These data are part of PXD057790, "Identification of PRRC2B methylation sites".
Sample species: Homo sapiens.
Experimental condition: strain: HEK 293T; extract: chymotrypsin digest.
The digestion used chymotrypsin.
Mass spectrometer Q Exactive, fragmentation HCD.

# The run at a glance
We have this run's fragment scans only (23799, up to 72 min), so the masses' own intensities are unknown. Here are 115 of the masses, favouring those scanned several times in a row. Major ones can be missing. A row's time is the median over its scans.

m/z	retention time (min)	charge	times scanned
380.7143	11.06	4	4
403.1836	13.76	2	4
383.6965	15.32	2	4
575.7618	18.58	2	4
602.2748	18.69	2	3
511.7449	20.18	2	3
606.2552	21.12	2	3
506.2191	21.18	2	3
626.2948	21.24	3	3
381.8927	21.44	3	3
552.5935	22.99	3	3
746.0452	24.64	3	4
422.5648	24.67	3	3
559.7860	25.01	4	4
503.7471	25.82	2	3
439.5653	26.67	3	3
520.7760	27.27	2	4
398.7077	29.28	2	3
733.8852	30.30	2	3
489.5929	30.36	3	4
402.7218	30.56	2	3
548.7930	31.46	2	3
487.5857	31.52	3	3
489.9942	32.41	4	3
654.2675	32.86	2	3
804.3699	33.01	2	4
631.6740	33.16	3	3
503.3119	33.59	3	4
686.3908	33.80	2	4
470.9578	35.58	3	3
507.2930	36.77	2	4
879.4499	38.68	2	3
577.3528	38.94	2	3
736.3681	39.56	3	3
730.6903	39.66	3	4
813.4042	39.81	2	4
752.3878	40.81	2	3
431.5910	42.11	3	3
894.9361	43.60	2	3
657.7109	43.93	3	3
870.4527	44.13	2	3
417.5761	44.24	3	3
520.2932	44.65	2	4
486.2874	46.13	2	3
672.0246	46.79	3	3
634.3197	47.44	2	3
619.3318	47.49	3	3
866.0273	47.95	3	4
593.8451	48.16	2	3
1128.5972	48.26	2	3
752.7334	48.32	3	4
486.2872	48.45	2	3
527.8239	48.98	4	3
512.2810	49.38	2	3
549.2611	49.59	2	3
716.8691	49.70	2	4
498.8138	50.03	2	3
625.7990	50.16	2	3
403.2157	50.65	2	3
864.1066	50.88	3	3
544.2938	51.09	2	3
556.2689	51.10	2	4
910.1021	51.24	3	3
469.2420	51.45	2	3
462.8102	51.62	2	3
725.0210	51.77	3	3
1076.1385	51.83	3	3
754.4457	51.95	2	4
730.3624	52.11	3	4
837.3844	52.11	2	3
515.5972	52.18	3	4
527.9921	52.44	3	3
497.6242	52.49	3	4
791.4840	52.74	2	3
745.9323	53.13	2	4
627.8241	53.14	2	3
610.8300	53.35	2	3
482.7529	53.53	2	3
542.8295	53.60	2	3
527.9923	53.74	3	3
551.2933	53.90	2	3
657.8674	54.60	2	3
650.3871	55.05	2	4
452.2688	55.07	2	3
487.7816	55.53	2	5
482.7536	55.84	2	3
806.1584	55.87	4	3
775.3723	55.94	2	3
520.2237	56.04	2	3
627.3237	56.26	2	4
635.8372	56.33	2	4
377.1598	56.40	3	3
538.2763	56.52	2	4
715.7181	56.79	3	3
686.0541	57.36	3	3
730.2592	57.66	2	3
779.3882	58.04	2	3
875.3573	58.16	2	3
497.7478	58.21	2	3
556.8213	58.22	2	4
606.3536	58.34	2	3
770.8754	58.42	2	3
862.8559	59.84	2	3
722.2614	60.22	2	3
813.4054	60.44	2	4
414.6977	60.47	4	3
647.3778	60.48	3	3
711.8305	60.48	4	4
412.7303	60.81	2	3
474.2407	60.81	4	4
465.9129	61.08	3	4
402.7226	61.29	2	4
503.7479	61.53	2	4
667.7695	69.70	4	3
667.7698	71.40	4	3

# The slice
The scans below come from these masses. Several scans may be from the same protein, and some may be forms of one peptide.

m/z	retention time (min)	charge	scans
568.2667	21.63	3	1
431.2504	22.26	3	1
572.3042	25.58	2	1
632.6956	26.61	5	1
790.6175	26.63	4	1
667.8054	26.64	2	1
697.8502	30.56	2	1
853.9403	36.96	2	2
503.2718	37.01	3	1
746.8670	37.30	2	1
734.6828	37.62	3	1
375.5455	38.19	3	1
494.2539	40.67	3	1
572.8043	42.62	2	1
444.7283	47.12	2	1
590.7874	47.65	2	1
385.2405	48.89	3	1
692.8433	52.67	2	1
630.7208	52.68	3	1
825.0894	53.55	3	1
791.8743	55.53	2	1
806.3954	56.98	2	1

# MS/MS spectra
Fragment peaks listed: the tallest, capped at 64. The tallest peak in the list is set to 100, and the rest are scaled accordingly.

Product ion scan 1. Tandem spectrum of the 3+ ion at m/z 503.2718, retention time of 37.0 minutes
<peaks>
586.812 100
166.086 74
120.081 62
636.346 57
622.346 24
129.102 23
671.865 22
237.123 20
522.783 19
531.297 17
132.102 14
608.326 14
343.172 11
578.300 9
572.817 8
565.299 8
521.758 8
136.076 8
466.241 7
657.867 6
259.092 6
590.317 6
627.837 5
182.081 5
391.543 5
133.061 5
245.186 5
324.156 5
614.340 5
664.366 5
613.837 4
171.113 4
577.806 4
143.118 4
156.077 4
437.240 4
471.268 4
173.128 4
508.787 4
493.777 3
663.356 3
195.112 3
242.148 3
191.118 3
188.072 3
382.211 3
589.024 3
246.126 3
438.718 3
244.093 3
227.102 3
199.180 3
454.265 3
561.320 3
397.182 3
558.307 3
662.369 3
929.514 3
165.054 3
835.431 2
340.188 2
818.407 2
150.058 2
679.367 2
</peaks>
Putative IDs:
* ARDKHPPELQVAF, 0.99
From: Small ribosomal subunit protein mS39 (PTCD3, Q96EY7)
Labelled peaks:
<peaks>
586.812 100 b10++
166.086 74 y1+
120.081 62 immonium F
636.346 57 b11++
622.346 24 ?
129.102 23 ?
671.865 22 b12++
237.123 20 y2+
522.783 19 b9++
531.297 17 ?
132.102 14 ?
608.326 14 b5+
343.172 11 b3+
578.300 9 b10-NH3++
572.817 8 ?
565.299 8 PPELQ internal
521.758 8 ?
136.076 8 ?
466.241 7 b8++
657.867 6 ?
259.092 6 ?
590.317 6 b5-H2O+
627.837 5 b11-NH3++
182.081 5 ?
391.543 5 ?
133.061 5 ?
245.186 5 ?
324.156 5 PPE internal
614.340 5 ?
664.366 5 PPELQV internal
613.837 4 ?
171.113 4 VA internal
577.806 4 b10-H2O++
143.118 4 VA-CO internal
156.077 4 ?
437.240 4 PPEL internal
471.268 4 b4+
173.128 4 ?
508.787 4 ?
493.777 3 ?
663.356 3 b12-NH3++
195.112 3 PP internal
242.148 3 LQ internal
191.118 3 ?
188.072 3 ?
382.211 3 ?
589.024 3 ?
246.126 3 ?
438.718 3 ?
244.093 3 ?
227.102 3 PE internal
199.180 3 ?
454.265 3 ?
561.320 3 ?
397.182 3 ?
558.307 3 ?
662.369 3 ?
929.514 3 ?
165.054 3 ?
835.431 2 ?
340.188 2 PEL internal
818.407 2 ?
150.058 2 ?
679.367 2 ?
</peaks>

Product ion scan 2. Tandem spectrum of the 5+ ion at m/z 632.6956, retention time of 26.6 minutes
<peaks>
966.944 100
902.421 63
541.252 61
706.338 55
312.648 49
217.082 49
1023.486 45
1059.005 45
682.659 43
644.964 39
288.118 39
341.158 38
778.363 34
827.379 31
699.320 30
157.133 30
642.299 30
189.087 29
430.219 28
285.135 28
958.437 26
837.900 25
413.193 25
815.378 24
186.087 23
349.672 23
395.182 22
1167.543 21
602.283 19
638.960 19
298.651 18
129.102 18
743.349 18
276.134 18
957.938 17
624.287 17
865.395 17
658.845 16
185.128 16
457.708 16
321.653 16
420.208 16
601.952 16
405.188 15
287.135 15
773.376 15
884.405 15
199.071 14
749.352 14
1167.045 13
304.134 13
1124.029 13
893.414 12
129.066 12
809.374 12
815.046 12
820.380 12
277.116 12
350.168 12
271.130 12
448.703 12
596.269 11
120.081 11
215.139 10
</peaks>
Putative IDs:
* HFQQTGQSEALEEENDETSRRKAGHQF, 0.99
From: Small ribosomal subunit protein mS39 (PTCD3, Q96EY7)
Labelled peaks:
<peaks>
966.944 100 y16++
902.421 63 y15++
541.252 61 b4+
706.338 55 y18+++
312.648 49 b5-H2O++
217.082 49 SE internal
1023.486 45 y17++
1059.005 45 y18++
682.659 43 y17+++
644.964 39 y16+++
288.118 39 SEA internal
341.158 38 b6-H2O++
778.363 34 y20+++
827.379 31 b7+
699.320 30 b6+
157.133 30 AL-CO internal
642.299 30 b5+
189.087 29 TS internal
430.219 28 ?
285.135 28 b2+
958.437 26 y16-NH3++
837.900 25 y14++
413.193 25 b3+
815.378 24 ?
186.087 23 GQ internal
349.672 23 ?
395.182 22 b3-H2O+
1167.543 21 y20++ isotope
602.283 19 y15+++ isotope
638.960 19 ?
298.651 18 ?
129.102 18 ?
743.349 18 ?
276.134 18 y2-H2O+
957.938 17 y16-H2O++
624.287 17 b5-H2O+
865.395 17 ?
658.845 16 y11++
185.128 16 AL internal
457.708 16 b8++
321.653 16 b5++
420.208 16 ?
601.952 16 y15+++
405.188 15 b7-H2O++
287.135 15 QTG internal
773.376 15 y13++
884.405 15 ?
199.071 14 SE-H2O internal
749.352 14 y19+++
1167.045 13 y20++
304.134 13 ?
1124.029 13 ?
893.414 12 y15-H2O++
129.066 12 AG internal
809.374 12 b7-H2O+
815.046 12 ?
820.380 12 ?
277.116 12 y2-NH3+
350.168 12 ?
271.130 12 b4++
448.703 12 b8-H2O++
596.269 11 ?
120.081 11 immonium F
215.139 10 ?
</peaks>

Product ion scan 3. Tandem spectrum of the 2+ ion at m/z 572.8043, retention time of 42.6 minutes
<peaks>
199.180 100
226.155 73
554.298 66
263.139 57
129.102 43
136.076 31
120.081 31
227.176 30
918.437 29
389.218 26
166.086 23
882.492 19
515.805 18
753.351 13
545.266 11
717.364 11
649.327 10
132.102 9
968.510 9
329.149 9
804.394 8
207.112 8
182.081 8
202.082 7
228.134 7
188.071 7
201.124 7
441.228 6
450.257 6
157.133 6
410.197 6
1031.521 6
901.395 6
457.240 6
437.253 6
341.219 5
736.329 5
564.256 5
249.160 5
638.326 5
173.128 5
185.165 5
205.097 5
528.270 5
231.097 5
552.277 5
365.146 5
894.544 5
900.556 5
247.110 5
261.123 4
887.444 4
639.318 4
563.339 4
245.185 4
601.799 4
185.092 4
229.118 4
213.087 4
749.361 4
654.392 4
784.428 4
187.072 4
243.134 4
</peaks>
Putative IDs:
* IINSYPKYF, 0.99
From: Small ribosomal subunit protein mS39 (PTCD3, Q96EY7)
Labelled peaks:
<peaks>
199.180 100 a2+
226.155 73 PK internal
554.298 66 y4+
263.139 57 ?
129.102 43 ?
136.076 31 immonium Y
120.081 31 immonium F
227.176 30 b2+
918.437 29 y7+
389.218 26 YPK internal
166.086 23 y1+
882.492 19 ?
515.805 18 ?
753.351 13 ?
545.266 11 ?
717.364 11 y5+
649.327 10 ?
132.102 9 ?
968.510 9 ?
329.149 9 y2+
804.394 8 y6+
207.112 8 ?
182.081 8 ?
202.082 7 NS internal
228.134 7 IN internal
188.071 7 ?
201.124 7 ?
441.228 6 ?
450.257 6 ?
157.133 6 ?
410.197 6 ?
1031.521 6 y8+
901.395 6 ?
457.240 6 y3+
437.253 6 ?
341.219 5 b3+
736.329 5 ?
564.256 5 ?
249.160 5 ?
638.326 5 ?
173.128 5 ?
185.165 5 ?
205.097 5 ?
528.270 5 ?
231.097 5 ?
552.277 5 ?
365.146 5 NSY internal
894.544 5 ?
900.556 5 ?
247.110 5 ?
261.123 4 YP internal
887.444 4 ?
639.318 4 ?
563.339 4 ?
245.185 4 ?
601.799 4 ?
185.092 4 ?
229.118 4 ?
213.087 4 ?
749.361 4 ?
654.392 4 ?
784.428 4 ?
187.072 4 ?
243.134 4 ?
</peaks>

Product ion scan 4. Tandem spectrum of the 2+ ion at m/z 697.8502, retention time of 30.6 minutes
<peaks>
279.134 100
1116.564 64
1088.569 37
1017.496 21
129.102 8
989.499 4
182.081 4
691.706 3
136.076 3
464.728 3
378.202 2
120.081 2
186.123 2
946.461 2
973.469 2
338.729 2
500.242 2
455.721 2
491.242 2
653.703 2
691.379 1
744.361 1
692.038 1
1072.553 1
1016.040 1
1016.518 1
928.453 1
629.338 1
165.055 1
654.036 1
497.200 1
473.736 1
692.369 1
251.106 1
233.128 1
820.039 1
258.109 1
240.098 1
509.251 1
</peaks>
Putative IDs:
* ASTVNRDTTAVPY, 0.99
From: Small ribosomal subunit protein mS39 (PTCD3, Q96EY7)
Labelled peaks:
<peaks>
279.134 100 y2+
1116.564 64 b11+
1088.569 37 a11+
1017.496 21 b10+
129.102 8 ?
989.499 4 a10+
182.081 4 y1+
691.706 3 ?
136.076 3 immonium Y
464.728 3 b9-H2O++
378.202 2 y3+
120.081 2 ?
186.123 2 ?
946.461 2 b9+
973.469 2 ?
338.729 2 ?
500.242 2 b10-H2O++
455.721 2 ?
491.242 2 ?
653.703 2 ?
691.379 1 ?
744.361 1 b7+
692.038 1 ?
1072.553 1 ?
1016.040 1 ?
1016.518 1 ?
928.453 1 b9-H2O+
629.338 1 b6+
165.055 1 ?
654.036 1 ?
497.200 1 ?
473.736 1 b9++
692.369 1 ?
251.106 1 ?
233.128 1 ?
820.039 1 ?
258.109 1 ?
240.098 1 ?
509.251 1 b10++
</peaks>

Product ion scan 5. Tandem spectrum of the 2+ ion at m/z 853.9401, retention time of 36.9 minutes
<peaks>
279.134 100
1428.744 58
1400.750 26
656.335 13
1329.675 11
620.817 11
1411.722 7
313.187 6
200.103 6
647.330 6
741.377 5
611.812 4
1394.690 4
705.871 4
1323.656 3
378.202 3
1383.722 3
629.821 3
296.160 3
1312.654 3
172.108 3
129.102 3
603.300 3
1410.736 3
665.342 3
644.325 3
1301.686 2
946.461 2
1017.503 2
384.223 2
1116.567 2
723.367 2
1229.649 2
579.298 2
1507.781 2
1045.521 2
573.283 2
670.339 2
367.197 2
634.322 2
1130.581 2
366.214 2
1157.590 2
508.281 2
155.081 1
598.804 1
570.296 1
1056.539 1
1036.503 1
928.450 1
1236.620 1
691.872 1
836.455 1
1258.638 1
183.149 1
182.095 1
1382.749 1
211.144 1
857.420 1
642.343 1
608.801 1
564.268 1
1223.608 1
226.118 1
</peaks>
Compared with scan 4, the neutral mass is about 312.18 Da heavier. The peaks in common include scan 4's y2+ and y3+. Moved by the same mass, divided by the ion's charge: that scan's b7+ to 1056.54 (b10+ here), b9+ to 1258.64 (b12+ here), b9++ to 629.82 (b12++ here), b10+ to 1329.68 (b13+ here), b10++ to 665.34 (b13++ here).
Putative IDs:
* QALASTVNRDTTAVPY, 0.99
From: Small ribosomal subunit protein mS39 (PTCD3, Q96EY7)
Labelled peaks:
<peaks>
279.134 100 y2+
1428.744 58 b14+
1400.750 26 a14+
656.335 13 b13-H2O++
1329.675 11 b13+
620.817 11 b12-H2O++
1411.722 7 b14-NH3+
313.187 6 b3+
200.103 6 b2+
647.330 6 ?
741.377 5 ?
611.812 4 ?
1394.690 4 y13+
705.871 4 b14-H2O++
1323.656 3 y12+
378.202 3 y3+
1383.722 3 ?
629.821 3 b12++
296.160 3 b3-NH3+
1312.654 3 b13-NH3+
172.108 3 a2+
129.102 3 ?
603.300 3 ?
1410.736 3 b14-H2O+
665.342 3 b13++
644.325 3 ?
1301.686 2 a13+
946.461 2 ?
1017.503 2 ?
384.223 2 b4+
1116.567 2 ?
723.367 2 ?
1229.649 2 ?
579.298 2 b11++
1507.781 2 y14+
1045.521 2 ?
573.283 2 ?
670.339 2 ?
367.197 2 b4-NH3+
634.322 2 ?
1130.581 2 ?
366.214 2 b4-H2O+
1157.590 2 b11+
508.281 2 ?
155.081 1 ?
598.804 1 ?
570.296 1 b11-H2O++
1056.539 1 b10+
1036.503 1 y9+
928.450 1 ?
1236.620 1 y11+
691.872 1 ?
836.455 1 ?
1258.638 1 b12+
183.149 1 ?
182.095 1 ?
1382.749 1 ?
211.144 1 ?
857.420 1 ?
642.343 1 ?
608.801 1 ?
564.268 1 ?
1223.608 1 ?
226.118 1 ?
</peaks>

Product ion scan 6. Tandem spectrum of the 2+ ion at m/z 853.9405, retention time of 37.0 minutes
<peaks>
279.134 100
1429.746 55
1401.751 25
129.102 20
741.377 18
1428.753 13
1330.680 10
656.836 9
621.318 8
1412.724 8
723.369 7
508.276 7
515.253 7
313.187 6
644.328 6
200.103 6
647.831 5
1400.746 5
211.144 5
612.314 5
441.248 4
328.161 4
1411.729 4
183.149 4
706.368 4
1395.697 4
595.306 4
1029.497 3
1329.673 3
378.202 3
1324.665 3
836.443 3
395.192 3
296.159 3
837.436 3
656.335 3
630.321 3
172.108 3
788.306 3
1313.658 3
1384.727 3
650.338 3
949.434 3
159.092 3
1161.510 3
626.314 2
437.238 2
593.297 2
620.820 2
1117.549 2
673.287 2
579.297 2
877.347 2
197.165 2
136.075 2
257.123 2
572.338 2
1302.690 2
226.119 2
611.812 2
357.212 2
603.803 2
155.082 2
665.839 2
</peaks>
Same precursor as scan 5 and at about the same time. Shared peaks include scan 5's b2+, b3+, b11++, b13+, b14+, y2+ and y3+.
Putative IDs:
* QALASTVNRDTTAVPY, 0.90
From: Small ribosomal subunit protein mS39 (PTCD3, Q96EY7)
Labelled peaks:
<peaks>
279.134 100 y2+
1429.746 55 ?
1401.751 25 ?
129.102 20 ?
741.377 18 ?
1428.753 13 b14+
1330.680 10 ?
656.836 9 ?
621.318 8 ?
1412.724 8 ?
723.369 7 ?
508.276 7 ?
515.253 7 ?
313.187 6 b3+
644.328 6 ?
200.103 6 b2+
647.831 5 ?
1400.746 5 a14+
211.144 5 ?
612.314 5 ?
441.248 4 ?
328.161 4 ?
1411.729 4 b14-NH3+
183.149 4 ?
706.368 4 b14-NH3++
1395.697 4 ?
595.306 4 ?
1029.497 3 ?
1329.673 3 b13+
378.202 3 y3+
1324.665 3 ?
836.443 3 ?
395.192 3 ?
296.159 3 b3-NH3+
837.436 3 ?
656.335 3 b13-H2O++
630.321 3 ?
172.108 3 a2+
788.306 3 ?
1313.658 3 ?
1384.727 3 ?
650.338 3 ?
949.434 3 ?
159.092 3 ?
1161.510 3 ?
626.314 2 ?
437.238 2 ?
593.297 2 ?
620.820 2 b12-H2O++
1117.549 2 ?
673.287 2 ?
579.297 2 b11++
877.347 2 ?
197.165 2 ?
136.075 2 immonium Y
257.123 2 ?
572.338 2 ?
1302.690 2 ?
226.119 2 ?
611.812 2 ?
357.212 2 ?
603.803 2 ?
155.082 2 ?
665.839 2 ?
</peaks>

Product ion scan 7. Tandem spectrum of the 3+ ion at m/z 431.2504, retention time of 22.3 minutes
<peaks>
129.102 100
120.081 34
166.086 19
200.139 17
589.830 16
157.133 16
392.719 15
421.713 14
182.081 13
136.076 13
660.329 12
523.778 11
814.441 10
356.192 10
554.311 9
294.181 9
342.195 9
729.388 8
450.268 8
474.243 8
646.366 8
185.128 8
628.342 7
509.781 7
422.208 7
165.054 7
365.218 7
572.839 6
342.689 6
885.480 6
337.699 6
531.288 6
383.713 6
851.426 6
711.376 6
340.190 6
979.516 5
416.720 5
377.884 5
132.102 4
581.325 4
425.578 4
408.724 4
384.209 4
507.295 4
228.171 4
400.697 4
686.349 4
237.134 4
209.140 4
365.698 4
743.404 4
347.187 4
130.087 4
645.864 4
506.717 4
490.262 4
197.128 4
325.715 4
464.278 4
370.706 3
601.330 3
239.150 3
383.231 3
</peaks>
Putative IDs:
* LAKKSGENVAKF, 0.99
From: Small ribosomal subunit protein mS39 (PTCD3, Q96EY7)
Labelled peaks:
<peaks>
129.102 100 ?
120.081 34 immonium F
166.086 19 y1+
200.139 17 ?
589.830 16 y11++
157.133 16 a2+
392.719 15 ?
421.713 14 ?
182.081 13 ?
136.076 13 ?
660.329 12 ?
523.778 11 ?
814.441 10 ?
356.192 10 ?
554.311 9 y10++
294.181 9 y2+
342.195 9 ?
729.388 8 ?
450.268 8 ?
474.243 8 ?
646.366 8 ?
185.128 8 b2+
628.342 7 ?
509.781 7 ?
422.208 7 ?
165.054 7 ?
365.218 7 y3+
572.839 6 ?
342.689 6 ?
885.480 6 ?
337.699 6 ?
531.288 6 ?
383.713 6 ?
851.426 6 y8+
711.376 6 ?
340.190 6 ?
979.516 5 y9+
416.720 5 ?
377.884 5 ?
132.102 4 ?
581.325 4 ?
425.578 4 precursor-NH3+++
408.724 4 ?
384.209 4 ?
507.295 4 ?
228.171 4 ?
400.697 4 ?
686.349 4 ?
237.134 4 ?
209.140 4 ?
365.698 4 ?
743.404 4 ?
347.187 4 ?
130.087 4 ?
645.864 4 ?
506.717 4 ?
490.262 4 y9++
197.128 4 ?
325.715 4 ?
464.278 4 ?
370.706 3 ?
601.330 3 ?
239.150 3 ?
383.231 3 ?
</peaks>

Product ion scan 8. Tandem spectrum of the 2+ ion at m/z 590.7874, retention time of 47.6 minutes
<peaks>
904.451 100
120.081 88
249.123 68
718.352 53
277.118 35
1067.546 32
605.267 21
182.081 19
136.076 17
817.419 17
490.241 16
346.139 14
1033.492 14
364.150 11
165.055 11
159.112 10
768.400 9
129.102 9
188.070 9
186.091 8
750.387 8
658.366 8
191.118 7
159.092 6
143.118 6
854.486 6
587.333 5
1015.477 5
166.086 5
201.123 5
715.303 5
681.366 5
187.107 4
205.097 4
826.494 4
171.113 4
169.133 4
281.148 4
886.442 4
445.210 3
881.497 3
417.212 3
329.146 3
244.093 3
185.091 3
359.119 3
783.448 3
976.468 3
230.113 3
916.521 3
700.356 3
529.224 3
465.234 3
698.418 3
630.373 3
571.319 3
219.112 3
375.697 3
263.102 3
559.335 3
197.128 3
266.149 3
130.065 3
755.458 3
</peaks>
Putative IDs:
* FESVLDREW, 0.99
From: Dermatopontin (DPT, Q07507)
Labelled peaks:
<peaks>
904.451 100 y7+
120.081 88 immonium F
249.123 68 a2+
718.352 53 y5+
277.118 35 b2+
1067.546 32 ?
605.267 21 y4+
182.081 19 ?
136.076 17 ?
817.419 17 y6+
490.241 16 y3+
346.139 14 b3-H2O+
1033.492 14 y8+
364.150 11 b3+
165.055 11 ?
159.112 10 SV-CO internal
768.400 9 ?
129.102 9 ?
188.070 9 ?
186.091 8 ?
750.387 8 ?
658.366 8 ?
191.118 7 ?
159.092 6 immonium W
143.118 6 ?
854.486 6 ?
587.333 5 ?
1015.477 5 y8-H2O+
166.086 5 ?
201.123 5 ?
715.303 5 ?
681.366 5 ?
187.107 4 SV internal
205.097 4 y1+
826.494 4 ?
171.113 4 ?
169.133 4 ?
281.148 4 ?
886.442 4 y7-H2O+
445.210 3 b4-H2O+
881.497 3 ?
417.212 3 ?
329.146 3 ?
244.093 3 ?
185.091 3 ?
359.119 3 ?
783.448 3 ?
976.468 3 b8+
230.113 3 ?
916.521 3 ?
700.356 3 ?
529.224 3 ?
465.234 3 ?
698.418 3 ?
630.373 3 ?
571.319 3 ?
219.112 3 ?
375.697 3 ?
263.102 3 ?
559.335 3 ?
197.128 3 ?
266.149 3 ?
130.065 3 ?
755.458 3 ?
</peaks>

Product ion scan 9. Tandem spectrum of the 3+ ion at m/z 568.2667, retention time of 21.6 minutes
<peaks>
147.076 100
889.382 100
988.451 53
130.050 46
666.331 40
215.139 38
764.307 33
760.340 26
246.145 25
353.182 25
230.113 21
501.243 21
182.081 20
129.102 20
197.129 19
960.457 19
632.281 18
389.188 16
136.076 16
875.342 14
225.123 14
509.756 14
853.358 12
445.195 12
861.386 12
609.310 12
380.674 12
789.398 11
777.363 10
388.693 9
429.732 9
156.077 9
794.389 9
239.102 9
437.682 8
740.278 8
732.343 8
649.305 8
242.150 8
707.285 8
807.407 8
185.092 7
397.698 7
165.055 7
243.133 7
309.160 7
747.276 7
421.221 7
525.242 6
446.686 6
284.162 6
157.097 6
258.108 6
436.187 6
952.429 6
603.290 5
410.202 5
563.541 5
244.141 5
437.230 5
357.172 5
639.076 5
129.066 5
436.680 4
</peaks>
Putative IDs:
* QRQHGEQLGGGGSGGGGY isolated at M+1, 0.60
From: Pumilio homolog 1 (PUM1, Q14671), if the peptide is right
Labelled peaks:
<peaks>
147.076 100 ?
889.382 100 ?
988.451 53 ?
130.050 46 ?
666.331 40 ?
215.139 38 ?
764.307 33 ?
760.340 26 ?
246.145 25 ?
353.182 25 ?
230.113 21 ?
501.243 21 ?
182.081 20 y1+
129.102 20 ?
197.129 19 ?
960.457 19 b8-NH3+
632.281 18 ?
389.188 16 ?
136.076 16 immonium Y
875.342 14 ?
225.123 14 ?
509.756 14 ?
853.358 12 ?
445.195 12 ?
861.386 12 ?
609.310 12 ?
380.674 12 ?
789.398 11 ?
777.363 10 ?
388.693 9 ?
429.732 9 ?
156.077 9 ?
794.389 9 ?
239.102 9 y2+
437.682 8 ?
740.278 8 ?
732.343 8 b16++
649.305 8 ?
242.150 8 ?
707.285 8 y10-H2O+
807.407 8 ?
185.092 7 ?
397.698 7 ?
165.055 7 ?
243.133 7 ?
309.160 7 ?
747.276 7 ?
421.221 7 ?
525.242 6 y17+++
446.686 6 ?
284.162 6 ?
157.097 6 ?
258.108 6 ?
436.187 6 ?
952.429 6 ?
603.290 5 b12++
410.202 5 ?
563.541 5 ?
244.141 5 ?
437.230 5 ?
357.172 5 ?
639.076 5 ?
129.066 5 ?
436.680 4 ?
</peaks>

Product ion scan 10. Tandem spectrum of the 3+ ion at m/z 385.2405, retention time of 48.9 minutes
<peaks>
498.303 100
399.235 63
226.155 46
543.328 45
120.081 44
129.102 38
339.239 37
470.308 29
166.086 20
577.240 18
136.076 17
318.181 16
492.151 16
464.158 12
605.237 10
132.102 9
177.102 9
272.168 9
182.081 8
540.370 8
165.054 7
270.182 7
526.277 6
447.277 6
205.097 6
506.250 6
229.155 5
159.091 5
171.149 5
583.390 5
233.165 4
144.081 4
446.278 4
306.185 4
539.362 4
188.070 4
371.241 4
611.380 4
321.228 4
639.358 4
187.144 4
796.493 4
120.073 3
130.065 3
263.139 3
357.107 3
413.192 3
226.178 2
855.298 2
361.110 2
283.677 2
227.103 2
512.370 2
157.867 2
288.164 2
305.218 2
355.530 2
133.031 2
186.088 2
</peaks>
Putative IDs:
* RLEVIPKIW, 0.99
From: Small ribosomal subunit protein mS39 (PTCD3, Q96EY7)
Labelled peaks:
<peaks>
498.303 100 b4+
399.235 63 b3+
226.155 46 ?
543.328 45 y4+
120.081 44 ?
129.102 38 ?
339.239 37 IPK internal
470.308 29 a4+
166.086 20 ?
577.240 18 ?
136.076 17 ?
318.181 16 y2+
492.151 16 ?
464.158 12 ?
605.237 10 ?
132.102 9 ?
177.102 9 ?
272.168 9 y4++
182.081 8 ?
540.370 8 ?
165.054 7 ?
270.182 7 ?
526.277 6 ?
447.277 6 ?
205.097 6 y1+
506.250 6 ?
229.155 5 ?
159.091 5 immonium W
171.149 5 ?
583.390 5 ?
233.165 4 ?
144.081 4 ?
446.278 4 y3+
306.185 4 ?
539.362 4 ?
188.070 4 ?
371.241 4 a3+
611.380 4 ?
321.228 4 ?
639.358 4 ?
187.144 4 ?
796.493 4 ?
120.073 3 ?
130.065 3 ?
263.139 3 ?
357.107 3 ?
413.192 3 ?
226.178 2 ?
855.298 2 ?
361.110 2 ?
283.677 2 ?
227.103 2 ?
512.370 2 ?
157.867 2 ?
288.164 2 ?
305.218 2 ?
355.530 2 ?
133.031 2 ?
186.088 2 ?
</peaks>

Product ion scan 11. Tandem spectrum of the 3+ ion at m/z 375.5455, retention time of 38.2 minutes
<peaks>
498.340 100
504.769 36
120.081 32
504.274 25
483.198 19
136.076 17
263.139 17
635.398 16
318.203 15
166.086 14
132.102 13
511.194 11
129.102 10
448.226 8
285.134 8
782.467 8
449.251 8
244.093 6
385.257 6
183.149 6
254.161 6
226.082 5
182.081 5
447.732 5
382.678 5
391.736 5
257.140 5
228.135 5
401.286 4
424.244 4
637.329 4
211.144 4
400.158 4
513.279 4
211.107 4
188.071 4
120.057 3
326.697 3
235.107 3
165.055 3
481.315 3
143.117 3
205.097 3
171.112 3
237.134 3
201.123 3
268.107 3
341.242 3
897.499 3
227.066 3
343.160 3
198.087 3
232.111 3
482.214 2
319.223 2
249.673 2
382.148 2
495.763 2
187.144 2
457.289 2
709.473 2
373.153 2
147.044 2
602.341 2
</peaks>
Putative IDs:
* VQDFHPRLL, 0.99
From: Protein SCO2 homolog, mitochondrial (SCO2, O43819)
Labelled peaks:
<peaks>
498.340 100 y4+
504.769 36 y8-NH3++
120.081 32 immonium F
504.274 25 y8-H2O++
483.198 19 ?
136.076 17 ?
263.139 17 ?
635.398 16 y5+
318.203 15 y5++
166.086 14 ?
132.102 13 y1+
511.194 11 ?
129.102 10 ?
448.226 8 ?
285.134 8 FH internal
782.467 8 y6+
449.251 8 y7++
244.093 6 QD internal
385.257 6 ?
183.149 6 ?
254.161 6 PR internal
226.082 5 ?
182.081 5 ?
447.732 5 ?
382.678 5 ?
391.736 5 y6++
257.140 5 FH-CO internal
228.135 5 b2+
401.286 4 y3+
424.244 4 ?
637.329 4 ?
211.144 4 ?
400.158 4 DFH internal
513.279 4 y8++
211.107 4 b2-NH3+
188.071 4 ?
120.057 3 ?
326.697 3 ?
235.107 3 ?
165.055 3 ?
481.315 3 y4-NH3+
143.117 3 ?
205.097 3 ?
171.112 3 ?
237.134 3 ?
201.123 3 ?
268.107 3 ?
341.242 3 ?
897.499 3 y7+
227.066 3 ?
343.160 3 b3+
198.087 3 ?
232.111 3 ?
482.214 2 ?
319.223 2 ?
249.673 2 y4++
382.148 2 ?
495.763 2 ?
187.144 2 ?
457.289 2 ?
709.473 2 ?
373.153 2 ?
147.044 2 ?
602.341 2 ?
</peaks>

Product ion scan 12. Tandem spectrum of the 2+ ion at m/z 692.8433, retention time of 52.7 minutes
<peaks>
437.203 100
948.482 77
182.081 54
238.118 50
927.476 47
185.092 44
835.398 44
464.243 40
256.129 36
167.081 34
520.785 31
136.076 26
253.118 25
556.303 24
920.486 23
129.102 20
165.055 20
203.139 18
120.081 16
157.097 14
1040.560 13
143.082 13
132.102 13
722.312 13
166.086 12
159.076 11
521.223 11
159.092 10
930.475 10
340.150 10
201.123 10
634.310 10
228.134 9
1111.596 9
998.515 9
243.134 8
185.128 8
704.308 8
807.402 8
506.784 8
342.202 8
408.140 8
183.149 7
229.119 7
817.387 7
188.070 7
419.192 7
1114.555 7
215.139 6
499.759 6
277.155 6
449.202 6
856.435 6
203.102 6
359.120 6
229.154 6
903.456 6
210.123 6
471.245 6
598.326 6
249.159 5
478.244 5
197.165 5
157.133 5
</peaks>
Putative IDs:
* KWYEDLIPSAY, 0.99
From: Small ribosomal subunit protein mS39 (PTCD3, Q96EY7)
Labelled peaks:
<peaks>
437.203 100 y4+
948.482 77 b7+
182.081 54 y1+
238.118 50 PSA-H2O internal
927.476 47 ?
185.092 44 ?
835.398 44 b6+
464.243 40 ?
256.129 36 PSA internal
167.081 34 ?
520.785 31 ?
136.076 26 immonium Y
253.118 25 y2+
556.303 24 ?
920.486 23 a7+
129.102 20 ?
165.055 20 ?
203.139 18 ?
120.081 16 ?
157.097 14 ?
1040.560 13 ?
143.082 13 ?
132.102 13 ?
722.312 13 b5+
166.086 12 ?
159.076 11 ?
521.223 11 YEDL internal
159.092 10 immonium W
930.475 10 b7-H2O+
340.150 10 y3+
201.123 10 ?
634.310 10 ?
228.134 9 ?
1111.596 9 ?
998.515 9 ?
243.134 8 ?
185.128 8 ?
704.308 8 b5-H2O+
807.402 8 a6+
506.784 8 ?
342.202 8 DLI internal
408.140 8 YED internal
183.149 7 ?
229.119 7 ?
817.387 7 b6-H2O+
188.070 7 ?
419.192 7 y4-H2O+
1114.555 7 b9-H2O+
215.139 6 ?
499.759 6 ?
277.155 6 ?
449.202 6 ?
856.435 6 ?
203.102 6 ?
359.120 6 ?
229.154 6 ?
903.456 6 ?
210.123 6 ?
471.245 6 EDLI internal
598.326 6 ?
249.159 5 ?
478.244 5 b3+
197.165 5 ?
157.133 5 ?
</peaks>

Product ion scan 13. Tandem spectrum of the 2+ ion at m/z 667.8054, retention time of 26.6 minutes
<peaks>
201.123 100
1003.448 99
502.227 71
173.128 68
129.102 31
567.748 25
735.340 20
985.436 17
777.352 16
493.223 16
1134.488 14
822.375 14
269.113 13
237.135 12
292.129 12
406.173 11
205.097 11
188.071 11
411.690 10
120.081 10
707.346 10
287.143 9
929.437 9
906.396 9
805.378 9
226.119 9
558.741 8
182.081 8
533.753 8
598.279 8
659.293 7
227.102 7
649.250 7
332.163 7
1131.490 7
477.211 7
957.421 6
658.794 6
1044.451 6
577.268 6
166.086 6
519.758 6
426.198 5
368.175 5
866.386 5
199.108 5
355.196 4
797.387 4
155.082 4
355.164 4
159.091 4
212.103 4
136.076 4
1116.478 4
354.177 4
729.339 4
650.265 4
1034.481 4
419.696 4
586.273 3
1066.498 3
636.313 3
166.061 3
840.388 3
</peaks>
Putative IDs:
* SLMPEKNEHSY, 0.99
From: Small ribosomal subunit protein mS39 (PTCD3, Q96EY7)
Labelled peaks:
<peaks>
201.123 100 b2+
1003.448 99 y8+
502.227 71 y8++
173.128 68 a2+
129.102 31 ?
567.748 25 y9++
735.340 20 PEKNEH internal
985.436 17 y8-H2O+
777.352 16 y6+
493.223 16 y8-H2O++
1134.488 14 y9+
822.375 14 ?
269.113 13 y2+
237.135 12 ?
292.129 12 ?
406.173 11 y3+
205.097 11 ?
188.071 11 ?
411.690 10 ?
120.081 10 ?
707.346 10 ?
287.143 9 ?
929.437 9 b8+
906.396 9 y7+
805.378 9 ?
226.119 9 ?
558.741 8 y9-H2O++
182.081 8 y1+
533.753 8 b9++
598.279 8 PEKNE internal
659.293 7 precursor-NH3++
227.102 7 PE internal
649.250 7 ?
332.163 7 b3+
1131.490 7 ?
477.211 7 ?
957.421 6 ?
658.794 6 precursor-H2O++
1044.451 6 ?
577.268 6 b10++
166.086 6 ?
519.758 6 ?
426.198 5 ?
368.175 5 ?
866.386 5 ?
199.108 5 PE-CO internal
355.196 4 PEK internal
797.387 4 ?
155.082 4 ?
355.164 4 ?
159.091 4 ?
212.103 4 ?
136.076 4 immonium Y
1116.478 4 y9-H2O+
354.177 4 ?
729.339 4 ?
650.265 4 ?
1034.481 4 ?
419.696 4 ?
586.273 3 ?
1066.498 3 b9+
636.313 3 ?
166.061 3 ?
840.388 3 ?
</peaks>
Likely also present: GPMKSGGGGGGGGSSW [z=2] - b2+ 155.08, y1+ 205.10, y2+ 292.13, b9+ 729.34, b13+ 957.42, b14+ 1044.45, b15+ 1131.49

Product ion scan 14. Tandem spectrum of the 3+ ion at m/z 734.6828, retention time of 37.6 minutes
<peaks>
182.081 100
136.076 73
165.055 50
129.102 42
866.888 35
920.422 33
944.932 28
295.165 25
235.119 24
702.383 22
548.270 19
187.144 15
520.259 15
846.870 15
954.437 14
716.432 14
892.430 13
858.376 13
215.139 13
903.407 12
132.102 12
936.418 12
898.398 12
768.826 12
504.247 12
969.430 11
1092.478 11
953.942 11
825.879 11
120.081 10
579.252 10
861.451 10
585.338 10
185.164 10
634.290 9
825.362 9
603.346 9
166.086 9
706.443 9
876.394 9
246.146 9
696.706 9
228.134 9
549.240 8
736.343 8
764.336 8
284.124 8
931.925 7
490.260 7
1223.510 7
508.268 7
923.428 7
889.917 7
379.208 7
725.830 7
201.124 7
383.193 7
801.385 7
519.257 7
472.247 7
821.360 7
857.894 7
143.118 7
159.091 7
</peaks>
Putative IDs:
* GVPHTQDYAGQTGEHNLTLY isolated at M+1, 0.90
From: RNA binding protein fox-1 homolog 2 (RBFOX2, O43251)
Labelled peaks:
<peaks>
182.081 100 y1+
136.076 73 immonium Y
165.055 50 ?
129.102 42 a2+
866.888 35 ?
920.422 33 ?
944.932 28 b18-H2O++
295.165 25 y2+
235.119 24 ?
702.383 22 ?
548.270 19 ?
187.144 15 ?
520.259 15 ?
846.870 15 b16++
954.437 14 b18++ isotope
716.432 14 ?
892.430 13 ?
858.376 13 ?
215.139 13 ?
903.407 12 b17++
132.102 12 ?
936.418 12 ?
898.398 12 b8+
768.826 12 ?
504.247 12 ?
969.430 11 b9+
1092.478 11 ?
953.942 11 b18++
825.879 11 ?
120.081 10 ?
579.252 10 PHTQD internal
861.451 10 ?
585.338 10 ?
185.164 10 ?
634.290 9 ?
825.362 9 ?
603.346 9 ?
166.086 9 ?
706.443 9 ?
876.394 9 ?
246.146 9 ?
696.706 9 ?
228.134 9 ?
549.240 8 ?
736.343 8 ?
764.336 8 ?
284.124 8 ?
931.925 7 ?
490.260 7 ?
1223.510 7 ?
508.268 7 ?
923.428 7 ?
889.917 7 ?
379.208 7 ?
725.830 7 ?
201.124 7 ?
383.193 7 ?
801.385 7 ?
519.257 7 ?
472.247 7 ?
821.360 7 ?
857.894 7 ?
143.118 7 ?
159.091 7 ?
</peaks>

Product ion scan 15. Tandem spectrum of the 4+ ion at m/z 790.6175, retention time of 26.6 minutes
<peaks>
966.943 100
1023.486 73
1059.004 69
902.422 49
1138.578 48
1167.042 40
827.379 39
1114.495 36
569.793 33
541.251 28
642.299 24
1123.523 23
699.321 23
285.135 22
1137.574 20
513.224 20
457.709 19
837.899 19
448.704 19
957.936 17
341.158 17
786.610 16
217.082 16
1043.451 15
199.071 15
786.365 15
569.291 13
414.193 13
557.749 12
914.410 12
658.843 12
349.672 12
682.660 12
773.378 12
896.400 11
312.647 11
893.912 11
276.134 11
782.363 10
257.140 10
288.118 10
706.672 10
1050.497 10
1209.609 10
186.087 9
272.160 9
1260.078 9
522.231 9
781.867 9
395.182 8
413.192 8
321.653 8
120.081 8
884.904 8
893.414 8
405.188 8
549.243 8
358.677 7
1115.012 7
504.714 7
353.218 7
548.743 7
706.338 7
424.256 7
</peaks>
The same neutral mass as scan 2, at another charge and at about the same time. Shared peaks include that scan's y14++, y15++, y16++, y17++, y17+++, y18++, y18+++ and y20++.
Putative IDs:
* HFQQTGQSEALEEENDETSRRKAGHQF, 0.99
From: Small ribosomal subunit protein mS39 (PTCD3, Q96EY7)
Labelled peaks:
<peaks>
966.943 100 y16++
1023.486 73 y17++
1059.004 69 y18++
902.422 49 y15++
1138.578 48 ?
1167.042 40 y20++
827.379 39 b7+
1114.495 36 b10+
569.793 33 ?
541.251 28 b4+
642.299 24 b5+
1123.523 23 y19++
699.321 23 b6+
285.135 22 b2+
1137.574 20 ?
513.224 20 b9-H2O++
457.709 19 b8++
837.899 19 y14++
448.704 19 b8-H2O++
957.936 17 y16-H2O++
341.158 17 b6-H2O++
786.610 16 precursor-NH3++++ isotope
217.082 16 SE internal
1043.451 15 b9+
199.071 15 SE-H2O internal
786.365 15 precursor-NH3++++
569.291 13 ?
414.193 13 b7++
557.749 12 b10++
914.410 12 b8+
658.843 12 y11++
349.672 12 ?
682.660 12 y17+++
773.378 12 y13++
896.400 11 b8-H2O+
312.647 11 b5-H2O++
893.912 11 y15-NH3++
276.134 11 y2-H2O+
782.363 10 ?
257.140 10 a2+
288.118 10 SEA internal
706.672 10 y18+++ isotope
1050.497 10 y18-NH3++
1209.609 10 ?
186.087 9 GQ internal
272.160 9 ?
1260.078 9 ?
522.231 9 b9++
781.867 9 ?
395.182 8 b3-H2O+
413.192 8 b3+
321.653 8 b5++
120.081 8 immonium F
884.904 8 ?
893.414 8 y15-H2O++
405.188 8 b7-H2O++
549.243 8 b10-H2O++ isotope
358.677 7 ?
1115.012 7 y19-NH3++
504.714 7 ?
353.218 7 ?
548.743 7 b10-H2O++
706.338 7 y18+++
424.256 7 ?
</peaks>

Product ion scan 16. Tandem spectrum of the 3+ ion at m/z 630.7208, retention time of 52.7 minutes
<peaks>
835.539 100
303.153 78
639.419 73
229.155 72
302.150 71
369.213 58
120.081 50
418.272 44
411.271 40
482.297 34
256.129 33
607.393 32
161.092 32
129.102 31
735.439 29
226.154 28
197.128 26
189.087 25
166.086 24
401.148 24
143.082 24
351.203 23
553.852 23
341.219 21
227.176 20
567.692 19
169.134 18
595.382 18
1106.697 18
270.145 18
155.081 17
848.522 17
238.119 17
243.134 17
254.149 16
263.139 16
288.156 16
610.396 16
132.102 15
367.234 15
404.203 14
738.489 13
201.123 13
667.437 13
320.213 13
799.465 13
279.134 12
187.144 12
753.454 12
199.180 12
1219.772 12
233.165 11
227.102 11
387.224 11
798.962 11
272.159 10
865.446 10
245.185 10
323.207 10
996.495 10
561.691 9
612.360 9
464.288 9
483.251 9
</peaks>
Putative IDs:
* STPGTIILGTIPVPKGKPL isolated at M+1, 0.90
From: Cancer-related nucleoside-triphosphatase (NTPCR, Q9BSD7)
Labelled peaks:
<peaks>
835.539 100 y8+
303.153 78 ?
639.419 73 y6+
229.155 72 y2+
302.150 71 ?
369.213 58 PGTI internal
120.081 50 ?
418.272 44 y8++
411.271 40 PKGK internal
482.297 34 PGTII internal
256.129 33 TPG internal
607.393 32 PVPKGK internal
161.092 32 a2+
129.102 31 ?
735.439 29 ?
226.154 28 ?
197.128 26 ?
189.087 25 b2+
166.086 24 ?
401.148 24 ?
143.082 24 ?
351.203 23 ?
553.852 23 y11++
341.219 21 ?
227.176 20 ?
567.692 19 y17+++
169.134 18 ?
595.382 18 PGTIIL internal
1106.697 18 y11+
270.145 18 ?
155.081 17 ?
848.522 17 ?
238.119 17 TPG-H2O internal
243.134 17 ?
254.149 16 GTI-H2O internal
263.139 16 ?
288.156 16 ?
610.396 16 y12++
132.102 15 y1+
367.234 15 ?
404.203 14 ?
738.489 13 y7+
201.123 13 ?
667.437 13 ?
320.213 13 y6++
799.465 13 ?
279.134 12 ?
187.144 12 ?
753.454 12 ?
199.180 12 ?
1219.772 12 y12+
233.165 11 ?
227.102 11 ?
387.224 11 ?
798.962 11 ?
272.159 10 GTI internal
865.446 10 ?
245.185 10 ?
323.207 10 ?
996.495 10 ?
561.691 9 ?
612.360 9 ?
464.288 9 ?
483.251 9 ?
</peaks>

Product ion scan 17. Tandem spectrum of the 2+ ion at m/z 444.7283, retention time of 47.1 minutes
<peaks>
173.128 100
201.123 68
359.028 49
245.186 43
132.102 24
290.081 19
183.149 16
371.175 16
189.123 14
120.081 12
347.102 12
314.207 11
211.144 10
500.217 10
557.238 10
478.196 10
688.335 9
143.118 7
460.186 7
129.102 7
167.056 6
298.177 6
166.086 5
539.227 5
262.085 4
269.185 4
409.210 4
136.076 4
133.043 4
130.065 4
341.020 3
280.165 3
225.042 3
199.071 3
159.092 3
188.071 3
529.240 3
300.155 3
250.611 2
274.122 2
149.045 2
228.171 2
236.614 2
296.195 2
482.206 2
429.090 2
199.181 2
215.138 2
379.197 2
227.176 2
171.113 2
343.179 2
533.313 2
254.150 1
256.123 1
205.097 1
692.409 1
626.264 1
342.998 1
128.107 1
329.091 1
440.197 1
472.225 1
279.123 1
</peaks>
Putative IDs:
* SLPIC[+57.0215]EGL, 0.99
From: Small ribosomal subunit protein mS39 (PTCD3, Q96EY7)
Labelled peaks:
<peaks>
173.128 100 a2+
201.123 68 b2+
359.028 49 ?
245.186 43 ?
132.102 24 y1+
290.081 19 C[+57.0215]E internal
183.149 16 LP-CO internal
371.175 16 PIC[+57.0215] internal
189.123 14 y2+
120.081 12 ?
347.102 12 C[+57.0215]EG internal
314.207 11 ?
211.144 10 LP internal
500.217 10 PIC[+57.0215]E internal
557.238 10 PIC[+57.0215]EG internal
478.196 10 y4+
688.335 9 y6+
143.118 7 ?
460.186 7 y4-H2O+
129.102 7 ?
167.056 6 ?
298.177 6 b3+
166.086 5 ?
539.227 5 ?
262.085 4 C[+57.0215]E-CO internal
269.185 4 ?
409.210 4 ?
136.076 4 ?
133.043 4 immonium C(cam)
130.065 4 ?
341.020 3 ?
280.165 3 b3-H2O+
225.042 3 ?
199.071 3 ?
159.092 3 ?
188.071 3 ?
529.240 3 ?
300.155 3 y3-H2O+
250.611 2 ?
274.122 2 IC[+57.0215] internal
149.045 2 ?
228.171 2 ?
236.614 2 ?
296.195 2 ?
482.206 2 ?
429.090 2 ?
199.181 2 ?
215.138 2 ?
379.197 2 ?
227.176 2 ?
171.113 2 y2-H2O+
343.179 2 ?
533.313 2 ?
254.150 1 ?
256.123 1 ?
205.097 1 ?
692.409 1 ?
626.264 1 ?
342.998 1 ?
128.107 1 ?
329.091 1 C[+57.0215]EG-H2O internal
440.197 1 ?
472.225 1 ?
279.123 1 ?
</peaks>

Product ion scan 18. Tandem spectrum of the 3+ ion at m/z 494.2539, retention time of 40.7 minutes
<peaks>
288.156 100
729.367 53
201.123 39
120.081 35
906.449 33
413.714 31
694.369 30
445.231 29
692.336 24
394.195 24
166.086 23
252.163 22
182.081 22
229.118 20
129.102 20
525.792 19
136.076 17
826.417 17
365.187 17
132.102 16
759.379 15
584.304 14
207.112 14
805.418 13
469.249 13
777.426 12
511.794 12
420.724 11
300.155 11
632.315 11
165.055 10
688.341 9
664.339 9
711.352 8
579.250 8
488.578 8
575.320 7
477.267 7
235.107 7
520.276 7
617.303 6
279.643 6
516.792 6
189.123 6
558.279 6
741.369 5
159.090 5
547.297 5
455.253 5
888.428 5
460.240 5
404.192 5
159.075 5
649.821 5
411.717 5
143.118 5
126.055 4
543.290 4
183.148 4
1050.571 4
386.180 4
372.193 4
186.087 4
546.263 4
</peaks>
Putative IDs:
* RFRDPDLRQMF, 0.90
From: RNA binding protein fox-1 homolog 2 (RBFOX2, O43251) (or a close relative)
Labelled peaks:
<peaks>
288.156 100 b4++
729.367 53 ?
201.123 39 ?
120.081 35 immonium F
906.449 33 y7+
413.714 31 ?
694.369 30 y5+
445.231 29 ?
692.336 24 ?
394.195 24 b6++
166.086 23 y1+
252.163 22 ?
182.081 22 ?
229.118 20 ?
129.102 20 ?
525.792 19 ?
136.076 17 ?
826.417 17 ?
365.187 17 ?
132.102 16 ?
759.379 15 ?
584.304 14 b9-NH3++
207.112 14 ?
805.418 13 ?
469.249 13 ?
777.426 12 ?
511.794 12 ?
420.724 11 ?
300.155 11 ?
632.315 11 ?
165.055 10 ?
688.341 9 ?
664.339 9 ?
711.352 8 ?
579.250 8 ?
488.578 8 precursor-NH3+++
575.320 7 ?
477.267 7 ?
235.107 7 ?
520.276 7 b8-NH3++
617.303 6 ?
279.643 6 b4-NH3++
516.792 6 ?
189.123 6 ?
558.279 6 b4-NH3+
741.369 5 PDLRQM internal
159.090 5 ?
547.297 5 ?
455.253 5 ?
888.428 5 ?
460.240 5 ?
404.192 5 ?
159.075 5 ?
649.821 5 b10-NH3++
411.717 5 ?
143.118 5 ?
126.055 4 ?
543.290 4 ?
183.148 4 ?
1050.571 4 ?
386.180 4 ?
372.193 4 ?
186.087 4 ?
546.263 4 ?
</peaks>

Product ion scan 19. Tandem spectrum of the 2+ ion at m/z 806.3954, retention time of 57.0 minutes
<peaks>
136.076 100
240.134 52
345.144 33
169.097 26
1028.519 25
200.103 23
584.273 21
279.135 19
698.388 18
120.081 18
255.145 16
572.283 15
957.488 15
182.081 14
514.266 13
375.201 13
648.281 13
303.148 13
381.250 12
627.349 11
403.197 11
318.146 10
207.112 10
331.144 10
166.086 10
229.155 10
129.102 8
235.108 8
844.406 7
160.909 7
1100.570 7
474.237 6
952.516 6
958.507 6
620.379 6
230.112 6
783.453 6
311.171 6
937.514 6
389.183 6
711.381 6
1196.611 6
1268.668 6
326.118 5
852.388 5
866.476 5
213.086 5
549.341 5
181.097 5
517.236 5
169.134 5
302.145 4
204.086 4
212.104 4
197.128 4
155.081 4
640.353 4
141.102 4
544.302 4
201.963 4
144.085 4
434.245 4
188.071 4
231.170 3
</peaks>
Putative IDs:
* AAGMPGYPVLAPAAYY, 0.99
From: Pumilio homolog 1 (PUM1, Q14671)
Labelled peaks:
<peaks>
136.076 100 immonium Y
240.134 52 APA internal
345.144 33 y2+
169.097 26 ?
1028.519 25 b11+
200.103 23 b3+
584.273 21 y5+
279.135 19 ?
698.388 18 ?
120.081 18 ?
255.145 16 ?
572.283 15 ?
957.488 15 b10+
182.081 14 y1+
514.266 13 PGYPV internal
375.201 13 ?
648.281 13 b7+
303.148 13 a4+
381.250 12 PVLA internal
627.349 11 PGYPVL internal
403.197 11 PAAY internal
318.146 10 PGY internal
207.112 10 ?
331.144 10 b4+
166.086 10 ?
229.155 10 ?
129.102 8 ?
235.108 8 ?
844.406 7 b9+
160.909 7 ?
1100.570 7 ?
474.237 6 ?
952.516 6 ?
958.507 6 ?
620.379 6 ?
230.112 6 ?
783.453 6 ?
311.171 6 APAA internal
937.514 6 ?
389.183 6 ?
711.381 6 ?
1196.611 6 b13+
1268.668 6 ?
326.118 5 ?
852.388 5 ?
866.476 5 ?
213.086 5 ?
549.341 5 PVLAPA internal
181.097 5 ?
517.236 5 ?
169.134 5 ?
302.145 4 ?
204.086 4 ?
212.104 4 ?
197.128 4 ?
155.081 4 ?
640.353 4 ?
141.102 4 ?
544.302 4 ?
201.963 4 ?
144.085 4 ?
434.245 4 ?
188.071 4 ?
231.170 3 ?
</peaks>

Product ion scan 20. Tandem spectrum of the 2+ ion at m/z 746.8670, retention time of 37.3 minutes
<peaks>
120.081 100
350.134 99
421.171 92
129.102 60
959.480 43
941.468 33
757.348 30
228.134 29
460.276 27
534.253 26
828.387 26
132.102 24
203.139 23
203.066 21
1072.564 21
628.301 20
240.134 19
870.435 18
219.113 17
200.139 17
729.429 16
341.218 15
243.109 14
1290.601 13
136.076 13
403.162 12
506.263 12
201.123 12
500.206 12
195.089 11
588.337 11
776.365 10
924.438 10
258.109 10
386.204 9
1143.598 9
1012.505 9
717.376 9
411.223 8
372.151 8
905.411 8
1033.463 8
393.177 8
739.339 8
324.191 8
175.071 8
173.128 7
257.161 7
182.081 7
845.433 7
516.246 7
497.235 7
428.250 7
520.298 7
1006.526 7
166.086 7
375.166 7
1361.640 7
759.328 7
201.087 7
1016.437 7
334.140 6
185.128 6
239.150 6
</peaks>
Putative IDs:
* SDFAINQEQKEAL, 0.99
From: Small ribosomal subunit protein mS39 (PTCD3, Q96EY7)
Labelled peaks:
<peaks>
120.081 100 immonium F
350.134 99 b3+
421.171 92 b4+
129.102 60 ?
959.480 43 y8+
941.468 33 y8-H2O+
757.348 30 ?
228.134 29 IN internal
460.276 27 y4+
534.253 26 b5+
828.387 26 ?
132.102 24 y1+
203.139 23 y2+
203.066 21 b2+
1072.564 21 y9+
628.301 20 ?
240.134 19 ?
870.435 18 ?
219.113 17 FA internal
200.139 17 IN-CO internal
729.429 16 ?
341.218 15 ?
243.109 14 NQ internal
1290.601 13 b11+
136.076 13 ?
403.162 12 b4-H2O+
506.263 12 a5+
201.123 12 ?
500.206 12 NQEQ internal
195.089 11 ?
588.337 11 y5+
776.365 10 b7+
924.438 10 ?
258.109 10 QE internal
386.204 9 EQK internal
1143.598 9 y10+
1012.505 9 ?
717.376 9 y6+
411.223 8 ?
372.151 8 NQE internal
905.411 8 b8+
1033.463 8 b9+
393.177 8 a4+
739.339 8 ?
324.191 8 ?
175.071 8 a2+
173.128 7 ?
257.161 7 QK internal
182.081 7 ?
845.433 7 y7+
516.246 7 b5-H2O+
497.235 7 ?
428.250 7 ?
520.298 7 ?
1006.526 7 ?
166.086 7 ?
375.166 7 ?
1361.640 7 b12+
759.328 7 b7-NH3+
201.087 7 EA internal
1016.437 7 b9-NH3+
334.140 6 DFA internal
185.128 6 y2-H2O+
239.150 6 ?
</peaks>

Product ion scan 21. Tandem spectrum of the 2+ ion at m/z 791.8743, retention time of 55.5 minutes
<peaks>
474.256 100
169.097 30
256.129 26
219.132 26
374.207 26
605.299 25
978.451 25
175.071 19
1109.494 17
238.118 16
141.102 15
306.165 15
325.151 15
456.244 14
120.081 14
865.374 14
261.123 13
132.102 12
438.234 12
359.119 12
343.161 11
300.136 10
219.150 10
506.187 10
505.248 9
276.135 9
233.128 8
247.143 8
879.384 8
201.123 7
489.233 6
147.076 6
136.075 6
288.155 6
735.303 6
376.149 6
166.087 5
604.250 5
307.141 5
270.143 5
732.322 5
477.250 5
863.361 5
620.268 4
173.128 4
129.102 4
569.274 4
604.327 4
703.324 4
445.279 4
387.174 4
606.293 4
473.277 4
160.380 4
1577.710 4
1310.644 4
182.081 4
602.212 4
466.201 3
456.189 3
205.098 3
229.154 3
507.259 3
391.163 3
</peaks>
Putative IDs:
* VFQDDPYLMPASSL, 0.99
From: Small ribosomal subunit protein mS39 (PTCD3, Q96EY7)
Labelled peaks:
<peaks>
474.256 100 y5+
169.097 30 PA internal
256.129 26 PAS internal
219.132 26 y2+
374.207 26 PYL internal
605.299 25 y6+
978.451 25 b8+
175.071 19 SS internal
1109.494 17 b9+
238.118 16 PAS-H2O internal
141.102 15 PA-CO internal
306.165 15 y3+
325.151 15 ?
456.244 14 y5-H2O+
120.081 14 immonium F
865.374 14 b7+
261.123 13 PY internal
132.102 12 y1+
438.234 12 ?
359.119 12 QDD internal
343.161 11 PASS internal
300.136 10 MPA internal
219.150 10 a2+
506.187 10 FQDD internal
505.248 9 PYLM internal
276.135 9 FQ internal
233.128 8 PY-CO internal
247.143 8 b2+
879.384 8 ?
201.123 7 y2-H2O+
489.233 6 DPYL internal
147.076 6 SS-CO internal
136.075 6 immonium Y
288.155 6 y3-H2O+
735.303 6 ?
376.149 6 DPY internal
166.087 5 ?
604.250 5 ?
307.141 5 ?
270.143 5 ?
732.322 5 ?
477.250 5 ?
863.361 5 ?
620.268 4 ?
173.128 4 ?
129.102 4 ?
569.274 4 ?
604.327 4 ?
703.324 4 ?
445.279 4 ?
387.174 4 ?
606.293 4 ?
473.277 4 ?
160.380 4 ?
1577.710 4 ?
1310.644 4 ?
182.081 4 ?
602.212 4 ?
466.201 3 ?
456.189 3 ?
205.098 3 ?
229.154 3 ?
507.259 3 ?
391.163 3 FQD internal
</peaks>

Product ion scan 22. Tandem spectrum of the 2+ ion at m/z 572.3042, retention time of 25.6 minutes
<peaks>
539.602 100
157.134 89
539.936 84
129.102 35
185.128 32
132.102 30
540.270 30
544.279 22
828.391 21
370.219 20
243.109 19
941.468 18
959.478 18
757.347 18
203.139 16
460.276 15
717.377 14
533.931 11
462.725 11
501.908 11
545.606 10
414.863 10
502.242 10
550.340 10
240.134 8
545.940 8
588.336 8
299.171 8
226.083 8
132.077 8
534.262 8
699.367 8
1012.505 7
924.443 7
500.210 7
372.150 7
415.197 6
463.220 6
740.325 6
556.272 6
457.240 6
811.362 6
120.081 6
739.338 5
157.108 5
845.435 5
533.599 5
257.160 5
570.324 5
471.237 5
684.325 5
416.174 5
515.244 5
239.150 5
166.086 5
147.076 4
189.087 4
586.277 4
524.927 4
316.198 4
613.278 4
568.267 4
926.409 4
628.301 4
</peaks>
Against scan 20, this peptide measures about 349.13 Da lighter. The peaks in common include scan 20's y1+, y2+, y4+, y5+, y6+, y7+ and y8+. Moved by the same mass: scan 20's b5+ to 185.13 (b2+ here), b8+ to 556.27 (b5+ here), b9+ to 684.33 (b6+ here), b11+ to 941.47 (b8+ here), b12+ to 1012.51 (b9+ here).
Putative IDs:
* AINQEQKEAL, 0.99
From: Small ribosomal subunit protein mS39 (PTCD3, Q96EY7)
Labelled peaks:
<peaks>
539.602 100 ?
157.134 89 a2+
539.936 84 ?
129.102 35 ?
185.128 32 b2+
132.102 30 y1+
540.270 30 ?
544.279 22 ?
828.391 21 ?
370.219 20 ?
243.109 19 ?
941.468 18 b8+
959.478 18 y8+
757.347 18 ?
203.139 16 y2+
460.276 15 y4+
717.377 14 y6+
533.931 11 ?
462.725 11 b8-NH3++
501.908 11 ?
545.606 10 ?
414.863 10 ?
502.242 10 ?
550.340 10 ?
240.134 8 ?
545.940 8 ?
588.336 8 y5+
299.171 8 b3+
226.083 8 ?
132.077 8 ?
534.262 8 ?
699.367 8 y6-H2O+
1012.505 7 b9+
924.443 7 b8-NH3+
500.210 7 NQEQ internal
372.150 7 NQE internal
415.197 6 ?
463.220 6 ?
740.325 6 ?
556.272 6 b5+
457.240 6 QKEA internal
811.362 6 ?
120.081 6 ?
739.338 5 ?
157.108 5 ?
845.435 5 y7+
533.599 5 ?
257.160 5 ?
570.324 5 y5-H2O+
471.237 5 b8++
684.325 5 b6+
416.174 5 ?
515.244 5 EQKE internal
239.150 5 ?
166.086 5 ?
147.076 4 ?
189.087 4 ?
586.277 4 ?
524.927 4 ?
316.198 4 ?
613.278 4 ?
568.267 4 ?
926.409 4 ?
628.301 4 ?
</peaks>

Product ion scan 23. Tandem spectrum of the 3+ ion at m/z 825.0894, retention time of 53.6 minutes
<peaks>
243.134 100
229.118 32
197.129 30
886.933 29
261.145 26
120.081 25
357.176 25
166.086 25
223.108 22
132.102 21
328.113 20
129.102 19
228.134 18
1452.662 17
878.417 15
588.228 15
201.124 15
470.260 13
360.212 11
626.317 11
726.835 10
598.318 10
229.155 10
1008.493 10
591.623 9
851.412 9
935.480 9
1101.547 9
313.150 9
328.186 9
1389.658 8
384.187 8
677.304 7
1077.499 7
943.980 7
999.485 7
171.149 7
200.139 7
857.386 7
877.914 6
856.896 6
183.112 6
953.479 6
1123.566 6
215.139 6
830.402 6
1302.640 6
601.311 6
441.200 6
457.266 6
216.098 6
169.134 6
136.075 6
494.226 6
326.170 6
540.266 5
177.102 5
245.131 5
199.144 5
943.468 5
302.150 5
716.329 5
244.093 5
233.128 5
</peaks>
Putative IDs:
* LNELMDSAKVSNSPSQAIEVVEL, 0.99
From: Small ribosomal subunit protein mS39 (PTCD3, Q96EY7)
Labelled peaks:
<peaks>
243.134 100 y2-H2O+
229.118 32 EV internal
197.129 30 ?
886.933 29 b17++
261.145 26 y2+
120.081 25 ?
357.176 25 b3+
166.086 25 ?
223.108 22 ?
132.102 21 y1+
328.113 20 ?
129.102 19 ?
228.134 18 b2+
1452.662 17 ?
878.417 15 b17-NH3++
588.228 15 ?
201.124 15 EV-CO internal
470.260 13 b4+
360.212 11 y3+
626.317 11 PSQAIE internal
726.835 10 ?
598.318 10 ?
229.155 10 ?
1008.493 10 ?
591.623 9 ?
851.412 9 b16++
935.480 9 ?
1101.547 9 b10+
313.150 9 PSQ internal
328.186 9 EVV internal
1389.658 8 b13+
384.187 8 PSQA internal
677.304 7 ?
1077.499 7 ?
943.980 7 ?
999.485 7 b19-NH3++
171.149 7 VV-CO internal
200.139 7 a2+
857.386 7 ?
877.914 6 b17-H2O++
856.896 6 ?
183.112 6 ?
953.479 6 ?
1123.566 6 y21++
215.139 6 ?
830.402 6 ?
1302.640 6 b12+
601.311 6 b5+
441.200 6 ?
457.266 6 ?
216.098 6 SQ internal
169.134 6 ?
136.075 6 ?
494.226 6 ?
326.170 6 ?
540.266 5 ?
177.102 5 ?
245.131 5 LM internal
199.144 5 VV internal
943.468 5 b18++
302.150 5 ?
716.329 5 b6+
244.093 5 NE internal
233.128 5 ?
</peaks>

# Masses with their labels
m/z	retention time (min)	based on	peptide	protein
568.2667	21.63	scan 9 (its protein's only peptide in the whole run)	QRQHGEQLGGGGSGGGGY isolated at M+1 (uncertain)	PUM1, if the peptide is right (rests on one peptide)
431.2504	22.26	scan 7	LAKKSGENVAKF	PTCD3
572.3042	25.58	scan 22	AINQEQKEAL	PTCD3
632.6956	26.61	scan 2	HFQQTGQSEALEEENDETSRRKAGHQF	PTCD3
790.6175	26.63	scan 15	HFQQTGQSEALEEENDETSRRKAGHQF	PTCD3
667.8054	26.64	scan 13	SLMPEKNEHSY	PTCD3
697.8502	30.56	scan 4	ASTVNRDTTAVPY	PTCD3
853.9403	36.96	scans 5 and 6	QALASTVNRDTTAVPY	PTCD3
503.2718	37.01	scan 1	ARDKHPPELQVAF	PTCD3
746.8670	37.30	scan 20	SDFAINQEQKEAL	PTCD3
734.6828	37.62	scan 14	GVPHTQDYAGQTGEHNLTLY isolated at M+1	RBFOX2
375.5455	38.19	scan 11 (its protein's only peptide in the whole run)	VQDFHPRLL	SCO2 (rests on one peptide)
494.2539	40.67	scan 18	RFRDPDLRQMF	RBFOX2 (or a close relative)
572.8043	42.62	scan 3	IINSYPKYF	PTCD3
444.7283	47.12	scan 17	SLPIC[+57.0215]EGL	PTCD3
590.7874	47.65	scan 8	FESVLDREW	DPT
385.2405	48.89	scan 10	RLEVIPKIW	PTCD3
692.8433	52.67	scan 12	KWYEDLIPSAY	PTCD3
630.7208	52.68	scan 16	STPGTIILGTIPVPKGKPL isolated at M+1	NTPCR
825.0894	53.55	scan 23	LNELMDSAKVSNSPSQAIEVVEL	PTCD3
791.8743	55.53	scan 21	VFQDDPYLMPASSL	PTCD3
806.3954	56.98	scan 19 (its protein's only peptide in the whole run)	AAGMPGYPVLAPAAYY	PUM1 (rests on one peptide)

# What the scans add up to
- Scans 1, 2, 3, 4, 5, 6, 7, 10, 12, 13, 15, 17, 20, 21, 22 and 23: 14 peptides of Small ribosomal subunit protein mS39 (PTCD3, Q96EY7). These scans cover residues 72-101, 108-128, 208-234, 249-259, 476-486, 505-513, 536-548, 611-633, 638-645 and 651-663 of its 689 residues.
- Scans 14 and 18: 2 peptides of RNA binding protein fox-1 homolog 2 (RBFOX2, O43251). These scans cover residues 53-72 and 131-141 of its 390 residues. 1 of the peptides could also come from a close relative.